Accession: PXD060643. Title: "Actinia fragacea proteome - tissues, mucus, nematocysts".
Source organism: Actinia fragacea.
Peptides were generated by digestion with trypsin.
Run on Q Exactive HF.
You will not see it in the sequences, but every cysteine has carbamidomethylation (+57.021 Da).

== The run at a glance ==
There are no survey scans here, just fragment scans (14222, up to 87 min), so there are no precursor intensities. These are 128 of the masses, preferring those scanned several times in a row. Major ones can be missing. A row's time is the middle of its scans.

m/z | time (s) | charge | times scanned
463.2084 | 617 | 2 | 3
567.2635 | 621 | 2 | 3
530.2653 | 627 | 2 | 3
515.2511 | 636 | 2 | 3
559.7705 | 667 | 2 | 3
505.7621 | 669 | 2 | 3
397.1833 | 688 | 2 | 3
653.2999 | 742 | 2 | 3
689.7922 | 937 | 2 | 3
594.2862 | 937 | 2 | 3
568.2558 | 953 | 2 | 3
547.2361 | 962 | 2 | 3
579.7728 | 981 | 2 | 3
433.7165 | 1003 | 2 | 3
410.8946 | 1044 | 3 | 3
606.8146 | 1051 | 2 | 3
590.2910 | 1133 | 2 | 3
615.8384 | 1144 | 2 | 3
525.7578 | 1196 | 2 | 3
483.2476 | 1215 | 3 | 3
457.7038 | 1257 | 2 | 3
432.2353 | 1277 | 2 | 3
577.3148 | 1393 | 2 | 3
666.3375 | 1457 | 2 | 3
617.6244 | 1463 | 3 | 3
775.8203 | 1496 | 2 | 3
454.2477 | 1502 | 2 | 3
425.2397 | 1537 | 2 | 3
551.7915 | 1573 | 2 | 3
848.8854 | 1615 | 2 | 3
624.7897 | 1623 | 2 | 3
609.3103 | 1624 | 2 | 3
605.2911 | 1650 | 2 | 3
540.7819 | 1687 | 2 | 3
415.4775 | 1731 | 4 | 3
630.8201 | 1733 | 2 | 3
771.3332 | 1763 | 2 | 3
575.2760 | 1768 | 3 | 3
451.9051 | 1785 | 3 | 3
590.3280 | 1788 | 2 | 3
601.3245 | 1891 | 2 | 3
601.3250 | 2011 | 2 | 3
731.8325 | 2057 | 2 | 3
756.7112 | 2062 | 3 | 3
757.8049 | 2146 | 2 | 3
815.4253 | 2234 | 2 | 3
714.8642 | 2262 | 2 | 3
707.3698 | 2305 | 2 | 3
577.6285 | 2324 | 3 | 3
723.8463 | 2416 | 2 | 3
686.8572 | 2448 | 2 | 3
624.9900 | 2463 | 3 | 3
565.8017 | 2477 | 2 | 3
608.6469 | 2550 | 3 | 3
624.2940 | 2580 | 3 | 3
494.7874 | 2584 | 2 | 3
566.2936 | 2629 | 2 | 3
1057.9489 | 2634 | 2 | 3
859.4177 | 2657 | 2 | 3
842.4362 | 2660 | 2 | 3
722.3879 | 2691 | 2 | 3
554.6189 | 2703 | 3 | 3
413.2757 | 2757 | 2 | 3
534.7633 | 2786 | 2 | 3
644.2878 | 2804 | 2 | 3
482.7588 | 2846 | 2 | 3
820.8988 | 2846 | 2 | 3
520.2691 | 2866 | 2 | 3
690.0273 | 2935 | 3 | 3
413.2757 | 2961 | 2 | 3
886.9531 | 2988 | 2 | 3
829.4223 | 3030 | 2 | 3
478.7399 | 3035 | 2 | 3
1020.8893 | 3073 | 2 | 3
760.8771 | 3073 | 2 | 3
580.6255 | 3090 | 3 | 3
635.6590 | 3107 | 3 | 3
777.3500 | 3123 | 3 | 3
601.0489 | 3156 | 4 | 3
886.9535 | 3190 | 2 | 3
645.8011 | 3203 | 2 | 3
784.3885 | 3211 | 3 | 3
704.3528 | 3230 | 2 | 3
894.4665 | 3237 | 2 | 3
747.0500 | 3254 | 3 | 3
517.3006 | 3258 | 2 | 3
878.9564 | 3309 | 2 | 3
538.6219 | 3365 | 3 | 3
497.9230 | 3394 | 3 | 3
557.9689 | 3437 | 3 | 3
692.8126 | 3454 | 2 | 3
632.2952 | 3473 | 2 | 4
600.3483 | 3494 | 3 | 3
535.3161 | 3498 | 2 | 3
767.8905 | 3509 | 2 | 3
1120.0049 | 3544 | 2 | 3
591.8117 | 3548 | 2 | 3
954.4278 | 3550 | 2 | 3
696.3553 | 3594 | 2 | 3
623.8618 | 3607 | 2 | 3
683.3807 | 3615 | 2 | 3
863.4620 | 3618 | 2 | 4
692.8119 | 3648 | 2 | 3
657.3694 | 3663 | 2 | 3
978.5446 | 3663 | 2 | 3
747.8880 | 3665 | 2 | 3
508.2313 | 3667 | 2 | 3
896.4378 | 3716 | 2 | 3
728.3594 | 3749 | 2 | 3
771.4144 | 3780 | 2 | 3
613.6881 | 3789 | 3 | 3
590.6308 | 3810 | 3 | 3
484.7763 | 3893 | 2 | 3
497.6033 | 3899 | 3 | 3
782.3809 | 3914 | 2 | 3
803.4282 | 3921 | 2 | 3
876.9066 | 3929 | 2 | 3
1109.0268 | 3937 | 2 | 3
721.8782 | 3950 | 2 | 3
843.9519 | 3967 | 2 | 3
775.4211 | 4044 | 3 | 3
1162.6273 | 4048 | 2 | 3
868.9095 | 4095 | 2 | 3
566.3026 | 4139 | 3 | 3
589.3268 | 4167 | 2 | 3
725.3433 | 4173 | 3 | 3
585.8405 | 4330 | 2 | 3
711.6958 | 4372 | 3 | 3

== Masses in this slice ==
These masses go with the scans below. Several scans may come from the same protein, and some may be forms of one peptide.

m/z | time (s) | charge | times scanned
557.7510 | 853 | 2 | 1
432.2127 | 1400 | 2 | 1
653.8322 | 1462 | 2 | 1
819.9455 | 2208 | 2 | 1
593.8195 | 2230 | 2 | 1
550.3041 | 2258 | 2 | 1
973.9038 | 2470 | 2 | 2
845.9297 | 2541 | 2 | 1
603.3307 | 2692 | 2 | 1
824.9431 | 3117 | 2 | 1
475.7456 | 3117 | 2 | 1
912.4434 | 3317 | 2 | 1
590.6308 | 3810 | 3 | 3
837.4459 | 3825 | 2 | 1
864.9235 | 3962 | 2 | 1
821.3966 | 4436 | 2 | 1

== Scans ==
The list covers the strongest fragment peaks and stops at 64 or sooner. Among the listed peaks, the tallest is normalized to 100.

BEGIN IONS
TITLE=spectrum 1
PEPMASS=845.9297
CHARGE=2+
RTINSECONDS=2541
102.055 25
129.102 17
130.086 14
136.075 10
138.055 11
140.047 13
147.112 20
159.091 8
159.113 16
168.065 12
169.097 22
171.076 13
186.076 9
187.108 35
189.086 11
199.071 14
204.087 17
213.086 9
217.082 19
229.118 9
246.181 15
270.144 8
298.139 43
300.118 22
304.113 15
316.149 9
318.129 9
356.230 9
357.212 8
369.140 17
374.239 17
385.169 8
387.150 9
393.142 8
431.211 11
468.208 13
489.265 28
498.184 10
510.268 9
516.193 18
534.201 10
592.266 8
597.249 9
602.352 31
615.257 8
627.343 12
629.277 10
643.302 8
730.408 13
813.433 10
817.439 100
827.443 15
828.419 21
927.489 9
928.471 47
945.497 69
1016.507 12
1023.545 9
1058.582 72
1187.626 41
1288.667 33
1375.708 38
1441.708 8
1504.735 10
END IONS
Potential peptides: {"VSESTELQSQLDQVK": 0.99}
Protein: CAP-Gly domain-containing linker protein 1-like (LOC116296118, A0A6P8I5A1, Actinia tenebrosa)
Fragment annotation:
mz,ion
147.11,y1 +K
246.18,y2 +V
374.24,y3 +Q
489.27,y4 +D
602.35,y5 +L
730.41,y6 +Q
817.44,y7 +S
945.50,y8 +Q
1058.58,y9 +L
1187.63,y10 +E
1288.67,y11 +T
1375.71,y12 +S
1504.74,y13 +E
187.11,b2 +VS
316.15,b3 +E
129.10,y1-H2O
130.09,y1-NH3
356.23,y3-H2O
357.21,y3-NH3
927.49,y8-H2O
928.47,y8-NH3
169.10,b2-H2O
298.14,b3-H2O
385.17,b4-H2O
615.26,b6-H2O
159.11,a2
171.08,ST-H2O internal
189.09,ST internal
199.07,SE-H2O internal
217.08,SE internal
229.12,LD internal
300.12,EST-H2O internal
304.11,SES internal
318.13,EST internal
431.21,STEL internal
102.06,E immonium

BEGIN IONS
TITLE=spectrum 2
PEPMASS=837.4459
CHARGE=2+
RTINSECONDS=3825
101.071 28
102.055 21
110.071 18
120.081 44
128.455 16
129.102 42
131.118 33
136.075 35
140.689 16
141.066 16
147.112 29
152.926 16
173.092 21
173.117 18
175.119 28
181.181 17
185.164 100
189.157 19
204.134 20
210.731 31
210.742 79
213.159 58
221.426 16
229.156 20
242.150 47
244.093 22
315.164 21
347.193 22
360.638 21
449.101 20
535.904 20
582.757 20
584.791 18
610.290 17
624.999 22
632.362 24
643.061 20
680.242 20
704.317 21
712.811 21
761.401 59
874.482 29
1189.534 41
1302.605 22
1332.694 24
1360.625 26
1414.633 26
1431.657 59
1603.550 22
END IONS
Potential peptides: {"LVETEDLLEATIAEK": 0.99}
Protein: CAP-Gly domain-containing linker protein 1-like (LOC116296118, A0A6P8I5A1, Actinia tenebrosa)
Fragment annotation:
mz,ion
147.11,y1 +K
347.19,y3 +AE
632.36,y6 +ATI
761.40,y7 +E
874.48,y8 +L
1332.69,y12
213.16,b2 +LV
129.10,y1-H2O
185.16,a2
102.06,E immonium

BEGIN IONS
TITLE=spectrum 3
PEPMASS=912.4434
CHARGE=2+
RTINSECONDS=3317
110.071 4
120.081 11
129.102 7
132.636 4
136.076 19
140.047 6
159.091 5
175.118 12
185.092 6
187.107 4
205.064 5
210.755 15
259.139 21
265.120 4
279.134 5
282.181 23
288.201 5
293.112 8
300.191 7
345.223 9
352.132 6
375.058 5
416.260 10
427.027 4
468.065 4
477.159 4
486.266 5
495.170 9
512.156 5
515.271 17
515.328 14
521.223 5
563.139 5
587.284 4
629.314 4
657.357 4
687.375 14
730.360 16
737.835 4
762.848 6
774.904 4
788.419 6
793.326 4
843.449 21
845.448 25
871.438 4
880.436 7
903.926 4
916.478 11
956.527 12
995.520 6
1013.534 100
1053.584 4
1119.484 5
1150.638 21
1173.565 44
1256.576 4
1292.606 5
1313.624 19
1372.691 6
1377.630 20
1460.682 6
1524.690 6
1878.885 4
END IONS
Potential peptides: {"VSLFGM[Oxidation]CPAGTGDVAGIR": 0.99}
Protein: Sialate O-acetylesterase-like (LOC116287818, A0A6P8H1W5, Actinia tenebrosa)
Fragment annotation:
mz,ion
175.12,y1 +R
288.20,y2 +I
345.22,y3 +G
416.26,y4 +A
515.33,y5 +V
687.38,y7 +GD
788.42,y8 +T
845.45,y9 +G
916.48,y10 +A
1013.53,y11 +P
1173.57,y12 +C
587.28,y12²⁺
1377.63,y14 +GM[Oxidation]
1524.69,y15 +F
762.85,y15²⁺
187.11,b2 +VS
300.19,b3 +L
995.52,y11-H2O
1313.62,y14-CH4SO
1460.68,y15-CH4SO
282.18,b3-H2O
486.27,b5-H2O
793.33,b7-H2O
1119.48,b11-H2O
880.44,precursor-CH4SO²⁺
903.93,precursor-NH3²⁺
205.06,GM[Oxidation] internal
352.13,FGM[Oxidation] internal
120.08,F immonium

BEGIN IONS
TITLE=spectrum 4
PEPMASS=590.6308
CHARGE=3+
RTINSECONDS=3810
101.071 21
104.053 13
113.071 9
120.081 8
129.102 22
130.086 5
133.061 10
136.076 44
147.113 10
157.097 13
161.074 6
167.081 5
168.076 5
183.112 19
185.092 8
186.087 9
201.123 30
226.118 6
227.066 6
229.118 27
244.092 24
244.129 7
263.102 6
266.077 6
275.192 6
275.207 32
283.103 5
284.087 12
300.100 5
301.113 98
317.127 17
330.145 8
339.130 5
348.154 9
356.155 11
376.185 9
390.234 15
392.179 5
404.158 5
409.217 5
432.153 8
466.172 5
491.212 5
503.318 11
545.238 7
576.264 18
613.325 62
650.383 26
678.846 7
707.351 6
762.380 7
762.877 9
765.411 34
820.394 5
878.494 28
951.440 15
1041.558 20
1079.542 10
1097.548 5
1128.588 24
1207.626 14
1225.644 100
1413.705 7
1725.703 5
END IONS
Potential peptides: {"IDQGMPSYLDFLDKK": 0.99}
Protein: Protein CutA homolog (LOC116297729, A0A6P8I2X6, Actinia tenebrosa)
Fragment annotation:
mz,ion
147.11,y1 +K
275.21,y2 +K
390.23,y3 +D
503.32,y4 +L
650.38,y5 +F
765.41,y6 +D
878.49,y7 +L
1041.56,y8 +Y
1128.59,y9 +S
1225.64,y10 +P
613.33,y10²⁺
678.85,y11²⁺ +M
1413.71,y12 +G
707.35,y12²⁺
229.12,b2 +ID
545.24,b5 +QGM
129.10,y1-H2O
130.09,y1-NH3
1207.63,y10-H2O
762.38,y13-H2O²⁺
762.88,y13-NH3²⁺
201.12,a2
157.10,PS-CO internal
167.08,PS-H2O internal
185.09,PS internal
186.09,QG internal
244.09,DQ internal
244.13,DK internal
263.10,DF internal
301.11,DQG internal
317.13,QGM internal
330.15,PSY-H2O internal
348.15,PSY internal
376.19,LDF internal
392.18,YLD internal
432.15,DQGM internal
491.21,DFLD internal
576.26,PSYLD internal
101.07,Q immonium
104.05,M immonium
120.08,F immonium
136.08,Y immonium

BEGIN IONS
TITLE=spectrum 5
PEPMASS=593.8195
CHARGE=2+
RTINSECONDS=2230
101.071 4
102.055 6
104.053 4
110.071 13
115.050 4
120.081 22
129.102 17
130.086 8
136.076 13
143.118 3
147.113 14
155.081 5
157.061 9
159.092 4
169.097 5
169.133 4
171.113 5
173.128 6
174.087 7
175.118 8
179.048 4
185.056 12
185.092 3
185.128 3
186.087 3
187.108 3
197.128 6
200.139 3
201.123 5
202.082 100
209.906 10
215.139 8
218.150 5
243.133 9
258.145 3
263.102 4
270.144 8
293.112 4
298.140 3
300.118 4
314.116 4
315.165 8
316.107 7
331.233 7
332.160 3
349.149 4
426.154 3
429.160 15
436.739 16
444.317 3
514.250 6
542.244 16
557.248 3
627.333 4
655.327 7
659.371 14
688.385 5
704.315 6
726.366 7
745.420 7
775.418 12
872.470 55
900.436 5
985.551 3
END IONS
Potential peptides: {"SNLPSDEILAK": 0.99}
Protein: Copper transport protein ATOX1 (LOC116308773, A0A6P8J5W7, Actinia tenebrosa)
Fragment annotation:
mz,ion
147.11,y1 +K
218.15,y2 +A
331.23,y3 +L
444.32,y4 +I
688.39,y6 +DE
775.42,y7 +S
872.47,y8 +P
436.74,y8²⁺
985.55,y9 +L
202.08,b2 +SN
315.17,b3 +L
129.10,y1-H2O
130.09,y1-NH3
200.14,y2-H2O
201.12,y2-NH3
185.06,b2-NH3
298.14,b3-NH3
174.09,a2
185.09,PS internal
185.13,LA internal
215.14,EI-CO internal
243.13,EI internal
300.12,PSD internal
429.16,PSDE internal
542.24,PSDEI internal
655.33,PSDEIL internal
102.06,E immonium

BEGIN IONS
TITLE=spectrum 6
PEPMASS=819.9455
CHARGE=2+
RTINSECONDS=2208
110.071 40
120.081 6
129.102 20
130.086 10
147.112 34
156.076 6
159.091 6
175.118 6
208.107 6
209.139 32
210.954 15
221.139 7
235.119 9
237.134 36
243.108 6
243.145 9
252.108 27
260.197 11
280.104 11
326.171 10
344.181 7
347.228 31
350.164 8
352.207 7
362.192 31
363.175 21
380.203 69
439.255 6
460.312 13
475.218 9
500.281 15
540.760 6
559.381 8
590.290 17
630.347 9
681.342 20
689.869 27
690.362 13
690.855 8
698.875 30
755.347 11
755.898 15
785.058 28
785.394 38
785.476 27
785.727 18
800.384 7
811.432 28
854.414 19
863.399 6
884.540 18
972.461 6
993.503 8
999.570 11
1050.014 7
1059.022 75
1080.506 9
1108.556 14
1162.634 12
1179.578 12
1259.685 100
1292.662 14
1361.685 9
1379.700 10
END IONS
Potential peptides: {"KNHPYDVPEVISLK": 0.99}
Protein: Protein CutA homolog (LOC116297729, A0A6P8I2X6, Actinia tenebrosa)
Fragment annotation:
mz,ion
147.11,y1 +K
260.20,y2 +L
347.23,y3 +S
460.31,y4 +I
559.38,y5 +V
785.48,y7 +PE
884.54,y8 +V
999.57,y9 +D
1162.63,y10 +Y
1259.69,y11 +P
630.35,y11²⁺
698.88,y12²⁺ +H
755.90,y13²⁺ +N
243.15,b2 +KN
380.20,b3 +H
755.35,b6 +PYD
854.41,b7 +V
1080.51,b9 +PE
540.76,b9²⁺
1179.58,b10 +V
590.29,b10²⁺
1292.66,b11 +I
1379.70,b12 +S
129.10,y1-H2O
130.09,y1-NH3
689.87,y12-H2O²⁺
362.19,b3-H2O
363.18,b3-NH3
1361.69,b12-H2O
681.34,b12-H2O²⁺
352.21,a3
811.43,precursor-NH3²⁺
235.12,HP internal
252.11,NH internal
326.17,VPE internal
439.26,PEVI internal
475.22,PYDV internal
110.07,H immonium

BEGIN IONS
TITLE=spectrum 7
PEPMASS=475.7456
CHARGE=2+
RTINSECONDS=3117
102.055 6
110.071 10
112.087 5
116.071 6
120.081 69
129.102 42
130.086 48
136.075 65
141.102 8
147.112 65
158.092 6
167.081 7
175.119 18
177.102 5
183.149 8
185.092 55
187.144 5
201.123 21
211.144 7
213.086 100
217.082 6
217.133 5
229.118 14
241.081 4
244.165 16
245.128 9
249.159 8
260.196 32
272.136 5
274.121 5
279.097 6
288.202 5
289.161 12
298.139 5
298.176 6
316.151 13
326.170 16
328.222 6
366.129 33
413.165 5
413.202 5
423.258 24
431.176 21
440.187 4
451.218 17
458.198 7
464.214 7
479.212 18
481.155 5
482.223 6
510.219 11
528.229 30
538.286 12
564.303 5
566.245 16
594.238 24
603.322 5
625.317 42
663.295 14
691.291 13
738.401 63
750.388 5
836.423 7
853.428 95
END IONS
Potential peptides: {"PDISDYIK": 0.99}
Protein: Protein CutA homolog (LOC116297729, A0A6P8I2X6, Actinia tenebrosa)
Fragment annotation:
mz,ion
147.11,y1 +K
260.20,y2 +I
423.26,y3 +Y
538.29,y4 +D
625.32,y5 +S
738.40,y6 +I
853.43,y7 +D
213.09,b2 +PD
326.17,b3 +I
413.20,b4 +S
528.23,b5 +D
691.29,b6 +Y
129.10,y1-H2O
130.09,y1-NH3
510.22,b5-H2O
185.09,a2
298.18,a3
663.30,a6
201.12,IS internal
229.12,DI internal
279.10,DY internal
298.14,DIS-H2O internal
316.15,DIS internal
366.13,SDY internal
431.18,DISD internal
479.21,ISDY internal
136.08,Y immonium

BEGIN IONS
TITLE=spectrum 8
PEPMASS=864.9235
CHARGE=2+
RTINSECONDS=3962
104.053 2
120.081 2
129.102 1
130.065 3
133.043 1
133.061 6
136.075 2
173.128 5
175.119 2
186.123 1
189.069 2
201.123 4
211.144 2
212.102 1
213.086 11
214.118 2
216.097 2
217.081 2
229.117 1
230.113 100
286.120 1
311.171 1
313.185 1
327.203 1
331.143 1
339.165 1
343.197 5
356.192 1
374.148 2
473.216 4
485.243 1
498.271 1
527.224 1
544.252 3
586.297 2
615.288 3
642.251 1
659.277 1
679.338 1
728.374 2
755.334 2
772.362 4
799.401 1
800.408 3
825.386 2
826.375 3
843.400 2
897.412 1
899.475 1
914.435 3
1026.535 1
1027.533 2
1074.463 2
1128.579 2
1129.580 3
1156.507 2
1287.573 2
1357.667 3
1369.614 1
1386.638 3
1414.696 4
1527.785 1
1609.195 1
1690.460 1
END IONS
Potential peptides: {"GMVEQNLAACVNVIPN": 0.99}
Protein: Protein CutA homolog (LOC116297729, A0A6P8I2X6, Actinia tenebrosa)
Fragment annotation:
mz,ion
133.06,y1 +N
230.11,y2 +P
343.20,y3 +I
189.07,b2 +GM
659.28,b6
772.36,b7 +L
843.40,b8 +A
914.44,b9 +A
1074.46,b10 +C
1287.57,b12 +VN
1386.64,b13 +V
212.10,y2-H2O
213.09,y2-NH3
527.22,b5-H2O
642.25,b6-NH3
755.33,b7-NH3
825.39,b8-H2O
826.38,b8-NH3
897.41,b9-NH3
1156.51,b11-NH3
1369.61,b13-NH3
186.12,VN-CO internal
201.12,VE-CO internal
211.14,IP internal
214.12,VN internal
229.12,VE internal
313.19,VNV internal
327.20,NVI internal
331.14,ACV internal
356.19,QNL internal
374.15,CVN internal
473.22,CVNV internal
104.05,M immonium
133.04,C(cam) immonium

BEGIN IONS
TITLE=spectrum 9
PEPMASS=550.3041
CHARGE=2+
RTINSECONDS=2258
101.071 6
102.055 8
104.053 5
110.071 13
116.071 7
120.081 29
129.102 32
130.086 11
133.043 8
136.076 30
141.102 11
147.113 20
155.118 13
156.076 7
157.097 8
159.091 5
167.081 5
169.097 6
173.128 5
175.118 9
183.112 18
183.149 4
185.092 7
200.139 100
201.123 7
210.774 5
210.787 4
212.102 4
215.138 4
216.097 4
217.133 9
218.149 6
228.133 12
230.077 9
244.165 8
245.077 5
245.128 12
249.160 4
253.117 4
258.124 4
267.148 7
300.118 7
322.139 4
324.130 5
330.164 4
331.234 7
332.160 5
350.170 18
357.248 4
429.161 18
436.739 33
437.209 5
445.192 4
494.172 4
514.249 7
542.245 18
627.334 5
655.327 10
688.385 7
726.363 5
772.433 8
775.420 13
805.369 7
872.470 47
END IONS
Against scan 5, the neutral mass is about 87.03 Da lighter. Recurring here: that scan's y1, y2, y3, y6, y7, y8 and y8²⁺. Moved by the same mass: that scan's b3 to 228.13 (b2 here).
Potential peptides: {"NLPSDEILAK": 0.99}
Protein: Copper transport protein ATOX1 (LOC116308773, A0A6P8J5W7, Actinia tenebrosa)
Fragment annotation:
mz,ion
147.11,y1 +K
218.15,y2 +A
331.23,y3 +L
688.39,y6 +DEI
775.42,y7 +S
872.47,y8 +P
436.74,y8²⁺
228.13,b2 +NL
129.10,y1-H2O
130.09,y1-NH3
201.12,y2-NH3
200.14,a2
300.12,PSD internal
429.16,PSDE internal
445.19,SDEI internal
542.25,PSDEI internal
655.33,PSDEIL internal
102.06,E immonium

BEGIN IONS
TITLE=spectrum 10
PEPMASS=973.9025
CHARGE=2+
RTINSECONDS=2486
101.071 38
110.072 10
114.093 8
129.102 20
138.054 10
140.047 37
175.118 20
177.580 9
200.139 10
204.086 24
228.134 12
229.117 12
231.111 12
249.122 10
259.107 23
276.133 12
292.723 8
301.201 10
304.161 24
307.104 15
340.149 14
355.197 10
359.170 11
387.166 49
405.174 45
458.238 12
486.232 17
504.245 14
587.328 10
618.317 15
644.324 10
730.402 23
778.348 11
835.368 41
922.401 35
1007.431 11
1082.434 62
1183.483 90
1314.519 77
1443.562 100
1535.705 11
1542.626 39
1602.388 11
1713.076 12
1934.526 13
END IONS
Potential peptides: {"EFQVEMTCSGCSGAVER": 0.99}
Protein: Copper transport protein ATOX1 (LOC116308773, A0A6P8J5W7, Actinia tenebrosa)
Fragment annotation:
mz,ion
175.12,y1 +R
304.16,y2 +E
618.32,y6
778.35,y7 +C
835.37,y8 +G
922.40,y9 +S
1082.43,y10 +C
1183.48,y11 +T
1314.52,y12 +M
1443.56,y13 +E
1542.63,y14 +V
405.17,b3 +EFQ
504.25,b4 +V
259.11,b2-H2O
387.17,b3-H2O
486.23,b4-H2O
249.12,a2
200.14,QV-CO internal
228.13,QV internal
229.12,VE internal
276.13,FQ internal
101.07,Q immonium

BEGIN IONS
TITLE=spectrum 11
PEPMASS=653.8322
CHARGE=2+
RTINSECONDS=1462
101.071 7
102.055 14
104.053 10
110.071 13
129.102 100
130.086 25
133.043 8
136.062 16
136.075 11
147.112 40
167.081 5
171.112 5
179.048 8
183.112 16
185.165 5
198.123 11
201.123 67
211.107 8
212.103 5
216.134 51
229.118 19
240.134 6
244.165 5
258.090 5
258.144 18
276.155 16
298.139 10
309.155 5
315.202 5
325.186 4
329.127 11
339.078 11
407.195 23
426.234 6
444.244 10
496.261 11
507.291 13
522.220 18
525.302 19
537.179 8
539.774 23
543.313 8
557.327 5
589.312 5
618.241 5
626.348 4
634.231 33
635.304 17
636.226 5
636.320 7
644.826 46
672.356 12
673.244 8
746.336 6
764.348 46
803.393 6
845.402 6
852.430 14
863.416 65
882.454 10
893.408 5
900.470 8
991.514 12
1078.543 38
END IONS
Potential peptides: {"EVSKVEIDMEK": 0.99}
Protein: Copper transport protein ATOX1 (LOC116308773, A0A6P8J5W7, Actinia tenebrosa)
Fragment annotation:
mz,ion
147.11,y1 +K
276.16,y2 +E
407.20,y3 +M
522.22,y4 +D
635.30,y5 +I
764.35,y6 +E
863.42,y7 +V
991.51,y8 +K
496.26,y8²⁺
1078.54,y9 +S
539.77,y9²⁺
589.31,y10²⁺ +V
229.12,b2 +EV
444.24,b4 +SK
543.31,b5 +V
672.36,b6 +E
900.47,b8 +ID
129.10,y1-H2O
130.09,y1-NH3
258.14,y2-H2O
746.34,y6-H2O
845.40,y7-H2O
211.11,b2-H2O
298.14,b3-H2O
426.23,b4-H2O
525.30,b5-H2O
882.45,b8-H2O
102.06,a1
201.12,a2
644.83,precursor-H2O²⁺
198.12,SK-H2O internal
216.13,SK internal
315.20,VSK internal
104.05,M immonium

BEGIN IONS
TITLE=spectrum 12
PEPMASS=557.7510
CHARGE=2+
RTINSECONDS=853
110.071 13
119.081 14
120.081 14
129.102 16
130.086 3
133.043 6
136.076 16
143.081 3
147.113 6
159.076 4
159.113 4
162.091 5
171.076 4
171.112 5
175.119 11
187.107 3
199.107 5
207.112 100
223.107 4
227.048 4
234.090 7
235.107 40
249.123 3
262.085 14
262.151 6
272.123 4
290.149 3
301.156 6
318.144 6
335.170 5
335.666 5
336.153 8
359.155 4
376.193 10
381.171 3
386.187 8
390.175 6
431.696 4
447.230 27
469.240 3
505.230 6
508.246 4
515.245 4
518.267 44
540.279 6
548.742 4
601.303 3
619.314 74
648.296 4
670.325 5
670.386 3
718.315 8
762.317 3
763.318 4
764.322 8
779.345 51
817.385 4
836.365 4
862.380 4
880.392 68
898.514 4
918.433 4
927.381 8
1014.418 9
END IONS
Potential peptides: {"SFTCTAANSR": 0.99}
Protein: Uncharacterized protein LOC116291831 (LOC116291831, A0A6P8HGE9, Actinia tenebrosa)
Fragment annotation:
mz,ion
175.12,y1 +R
262.15,y2 +S
376.19,y3 +N
447.23,y4 +A
518.27,y5 +A
619.31,y6 +T
779.35,y7 +C
390.18,y7²⁺
880.39,y8 +T
235.11,b2 +SF
336.15,b3 +T
601.30,y6-H2O
301.16,y6-H2O²⁺
762.32,y7-NH3
381.17,y7-H2O²⁺
862.38,y8-H2O
431.70,y8-H2O²⁺
505.23,y9-H2O²⁺
318.14,b3-H2O
207.11,a2
548.74,precursor-H2O²⁺
143.08,AA internal
234.09,TC-CO internal
249.12,FT internal
262.09,TC internal
120.08,F immonium
133.04,C(cam) immonium

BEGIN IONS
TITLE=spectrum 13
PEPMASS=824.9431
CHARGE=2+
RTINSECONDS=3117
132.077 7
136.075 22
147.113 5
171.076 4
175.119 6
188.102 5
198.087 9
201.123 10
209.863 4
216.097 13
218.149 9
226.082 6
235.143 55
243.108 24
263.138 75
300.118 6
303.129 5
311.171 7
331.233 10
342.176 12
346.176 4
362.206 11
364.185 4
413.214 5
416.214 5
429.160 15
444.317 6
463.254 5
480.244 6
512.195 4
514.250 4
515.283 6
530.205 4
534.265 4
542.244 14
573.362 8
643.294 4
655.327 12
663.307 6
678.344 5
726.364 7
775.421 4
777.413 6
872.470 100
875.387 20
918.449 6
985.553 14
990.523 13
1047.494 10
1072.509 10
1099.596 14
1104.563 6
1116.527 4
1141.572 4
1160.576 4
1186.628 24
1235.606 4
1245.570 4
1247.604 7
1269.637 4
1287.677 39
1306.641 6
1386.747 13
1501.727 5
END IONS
Compared with scan 5, this peptide measures about 462.25 Da heavier. The peaks in common include that scan's y1, y2, y3, y4, y7, y8 and y9. Moved by the same mass: that scan's b3 to 777.41 (b7 here).
Potential peptides: {"VYVTSNLPSDEILAK": 0.99}
Protein: Copper transport protein ATOX1 (LOC116308773, A0A6P8J5W7, Actinia tenebrosa)
Fragment annotation:
mz,ion
147.11,y1 +K
218.15,y2 +A
331.23,y3 +L
444.32,y4 +I
573.36,y5 +E
775.42,y7 +SD
872.47,y8 +P
985.55,y9 +L
1099.60,y10 +N
1186.63,y11 +S
1287.68,y12 +T
1386.75,y13 +V
263.14,b2 +VY
362.21,b3 +V
463.25,b4 +T
777.41,b7 +SNL
201.12,y2-NH3
235.14,a2
300.12,PSD internal
303.13,TSN internal
346.18,YVT-H2O internal
364.19,YVT internal
416.21,TSNL internal
429.16,PSDE internal
542.24,PSDEI internal
655.33,PSDEIL internal
136.08,Y immonium

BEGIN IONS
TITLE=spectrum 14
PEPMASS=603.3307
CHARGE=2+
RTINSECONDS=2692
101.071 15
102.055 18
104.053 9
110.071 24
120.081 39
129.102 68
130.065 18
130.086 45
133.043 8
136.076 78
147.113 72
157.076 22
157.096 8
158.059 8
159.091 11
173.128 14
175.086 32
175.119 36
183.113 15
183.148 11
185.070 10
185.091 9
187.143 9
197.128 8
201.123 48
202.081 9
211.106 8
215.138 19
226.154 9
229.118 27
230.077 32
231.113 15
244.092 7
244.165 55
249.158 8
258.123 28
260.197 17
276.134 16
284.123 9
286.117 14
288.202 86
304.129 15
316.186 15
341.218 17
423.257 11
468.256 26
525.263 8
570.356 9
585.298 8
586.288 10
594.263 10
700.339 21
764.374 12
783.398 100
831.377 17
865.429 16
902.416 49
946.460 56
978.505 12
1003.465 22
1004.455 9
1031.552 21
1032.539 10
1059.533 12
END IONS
Relative to scan 7, the neutral mass is about 255.17 Da heavier. Shared peaks include scan 7's y1, y2 and y3. Moved by the same mass: that scan's b2 to 468.26 (b4 here), b5 to 783.40 (b7 here), b6 to 946.46 (b8 here).
Potential peptides: {"RVPDISDYIK": 0.70}
Protein: Protein CutA homolog (LOC116297729, A0A6P8I2X6, Actinia tenebrosa), if the peptide is right
Fragment annotation:
mz,ion
147.11,y1 +K
260.20,y2 +I
423.26,y3 +Y
468.26,b4
783.40,b7 +ISD
946.46,b8 +Y
129.10,y1-H2O
130.09,y1-NH3
136.08,Y immonium

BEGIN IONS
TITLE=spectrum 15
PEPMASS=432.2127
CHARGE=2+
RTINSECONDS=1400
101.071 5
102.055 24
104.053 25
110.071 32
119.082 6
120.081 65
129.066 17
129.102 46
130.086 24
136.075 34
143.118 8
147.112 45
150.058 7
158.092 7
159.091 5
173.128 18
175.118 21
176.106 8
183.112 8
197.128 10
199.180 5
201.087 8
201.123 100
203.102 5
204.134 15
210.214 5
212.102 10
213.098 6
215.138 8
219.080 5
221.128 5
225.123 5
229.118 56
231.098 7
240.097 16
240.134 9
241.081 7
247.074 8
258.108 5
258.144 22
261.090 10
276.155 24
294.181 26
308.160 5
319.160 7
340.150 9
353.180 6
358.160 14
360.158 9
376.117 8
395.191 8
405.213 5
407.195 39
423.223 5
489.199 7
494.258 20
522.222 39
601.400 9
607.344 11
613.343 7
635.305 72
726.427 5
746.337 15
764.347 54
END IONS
Compared with scan 11, this peptide measures about 443.24 Da lighter. Recurring here: scan 11's y1, y2, y3, y4, y5 and y6. Shifted by that mass: that scan's b6 to 229.12 (b2 here).
Potential peptides: {"VEIDMEK": 0.99}
Protein: Copper transport protein ATOX1 (LOC116308773, A0A6P8J5W7, Actinia tenebrosa)
Fragment annotation:
mz,ion
147.11,y1 +K
276.16,y2 +E
407.20,y3 +M
522.22,y4 +D
635.31,y5 +I
764.35,y6 +E
229.12,b2 +VE
129.10,y1-H2O
130.09,y1-NH3
258.14,y2-H2O
746.34,y6-H2O
201.12,a2
219.08,DM-CO internal
247.07,DM internal
261.09,ME internal
340.15,EID-H2O internal
358.16,EID internal
360.16,IDM internal
376.12,DME internal
489.20,EIDM internal
102.06,E immonium
104.05,M immonium

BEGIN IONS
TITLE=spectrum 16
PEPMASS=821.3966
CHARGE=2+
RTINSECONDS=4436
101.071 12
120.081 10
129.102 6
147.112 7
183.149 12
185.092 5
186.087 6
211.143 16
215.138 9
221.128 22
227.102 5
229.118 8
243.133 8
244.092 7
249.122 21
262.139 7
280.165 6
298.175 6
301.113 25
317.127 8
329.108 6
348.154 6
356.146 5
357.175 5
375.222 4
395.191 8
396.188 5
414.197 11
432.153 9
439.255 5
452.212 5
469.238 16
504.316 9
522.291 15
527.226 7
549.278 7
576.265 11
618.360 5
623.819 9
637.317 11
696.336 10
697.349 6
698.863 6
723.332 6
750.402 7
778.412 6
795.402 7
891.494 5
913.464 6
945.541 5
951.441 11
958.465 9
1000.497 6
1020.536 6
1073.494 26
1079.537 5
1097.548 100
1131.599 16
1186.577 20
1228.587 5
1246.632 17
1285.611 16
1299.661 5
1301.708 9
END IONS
Relative to scan 4, this peptide measures about 128.09 Da lighter. Recurring here: scan 4's b2 and y1. Moved by the same mass: that scan's y3 to 262.14 (y2 here), y4 to 375.22 (y3 here), y5 to 522.29 (y4 here), y6 to 637.32 (y5 here), y7 to 750.40 (y6 here).
Potential peptides: {"IDQGMPSYLDFLDK": 0.99}
Protein: Protein CutA homolog (LOC116297729, A0A6P8I2X6, Actinia tenebrosa)
Fragment annotation:
mz,ion
147.11,y1 +K
262.14,y2 +D
375.22,y3 +L
522.29,y4 +F
637.32,y5 +D
750.40,y6 +L
913.46,y7 +Y
1000.50,y8 +S
1097.55,y9 +P
549.28,y9²⁺
1228.59,y10 +M
1285.61,y11 +G
229.12,b2 +ID
357.18,b3 +Q
414.20,b4 +G
129.10,y1-H2O
1079.54,y9-H2O
396.19,b4-H2O
527.23,b5-H2O
301.11,DQG internal
317.13,QGM internal
348.15,PSY internal
432.15,DQGM internal
576.27,PSYLD internal
723.33,PSYLDF internal
101.07,Q immonium
120.08,F immonium

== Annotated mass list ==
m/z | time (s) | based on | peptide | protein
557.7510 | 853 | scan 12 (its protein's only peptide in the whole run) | SFTCTAANSR | Uncharacterized protein LOC116291831 (A0A6P8HGE9) (rests on one peptide)
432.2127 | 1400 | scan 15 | VEIDMEK | Copper transport protein ATOX1 (A0A6P8J5W7)
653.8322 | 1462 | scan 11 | EVSKVEIDMEK | Copper transport protein ATOX1 (A0A6P8J5W7)
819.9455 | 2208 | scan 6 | KNHPYDVPEVISLK | Protein CutA homolog (A0A6P8I2X6)
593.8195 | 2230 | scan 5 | SNLPSDEILAK | Copper transport protein ATOX1 (A0A6P8J5W7)
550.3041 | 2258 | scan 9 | NLPSDEILAK | Copper transport protein ATOX1 (A0A6P8J5W7)
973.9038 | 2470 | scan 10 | EFQVEMTCSGCSGAVER | Copper transport protein ATOX1 (A0A6P8J5W7)
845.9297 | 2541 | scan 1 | VSESTELQSQLDQVK | CAP-Gly domain-containing linker protein 1-like (A0A6P8I5A1)
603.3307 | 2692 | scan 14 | RVPDISDYIK (uncertain) | Protein CutA homolog (A0A6P8I2X6), if the peptide is right
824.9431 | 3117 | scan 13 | VYVTSNLPSDEILAK | Copper transport protein ATOX1 (A0A6P8J5W7)
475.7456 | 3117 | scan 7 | PDISDYIK | Protein CutA homolog (A0A6P8I2X6)
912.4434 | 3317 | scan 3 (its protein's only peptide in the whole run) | VSLFGM[Oxidation]CPAGTGDVAGIR | Sialate O-acetylesterase-like (A0A6P8H1W5) (rests on one peptide)
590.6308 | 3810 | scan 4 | IDQGMPSYLDFLDKK | Protein CutA homolog (A0A6P8I2X6)
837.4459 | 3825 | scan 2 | LVETEDLLEATIAEK | CAP-Gly domain-containing linker protein 1-like (A0A6P8I5A1)
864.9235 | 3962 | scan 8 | GMVEQNLAACVNVIPN | Protein CutA homolog (A0A6P8I2X6)
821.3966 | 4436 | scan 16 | IDQGMPSYLDFLDK | Protein CutA homolog (A0A6P8I2X6)

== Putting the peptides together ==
- Scans 1 and 2: 2 peptides of CAP-Gly domain-containing linker protein 1-like (LOC116296118, A0A6P8I5A1, Actinia tenebrosa). These scans cover residues 1150-1164 and 1294-1308 of its 1427 residues.
- Scans 4, 6, 7, 8 and 16: 5 peptides of Protein CutA homolog (LOC116297729, A0A6P8I2X6, Actinia tenebrosa). These scans cover residues 52-67 and 96-132 of its 139 residues. Scan 14 may belong here too.
- Scans 5, 9, 10, 11, 13 and 15: 6 peptides of Copper transport protein ATOX1 (LOC116308773, A0A6P8J5W7, Actinia tenebrosa). These scans cover residues 6-22, 29-39 and 42-56 of its 70 residues.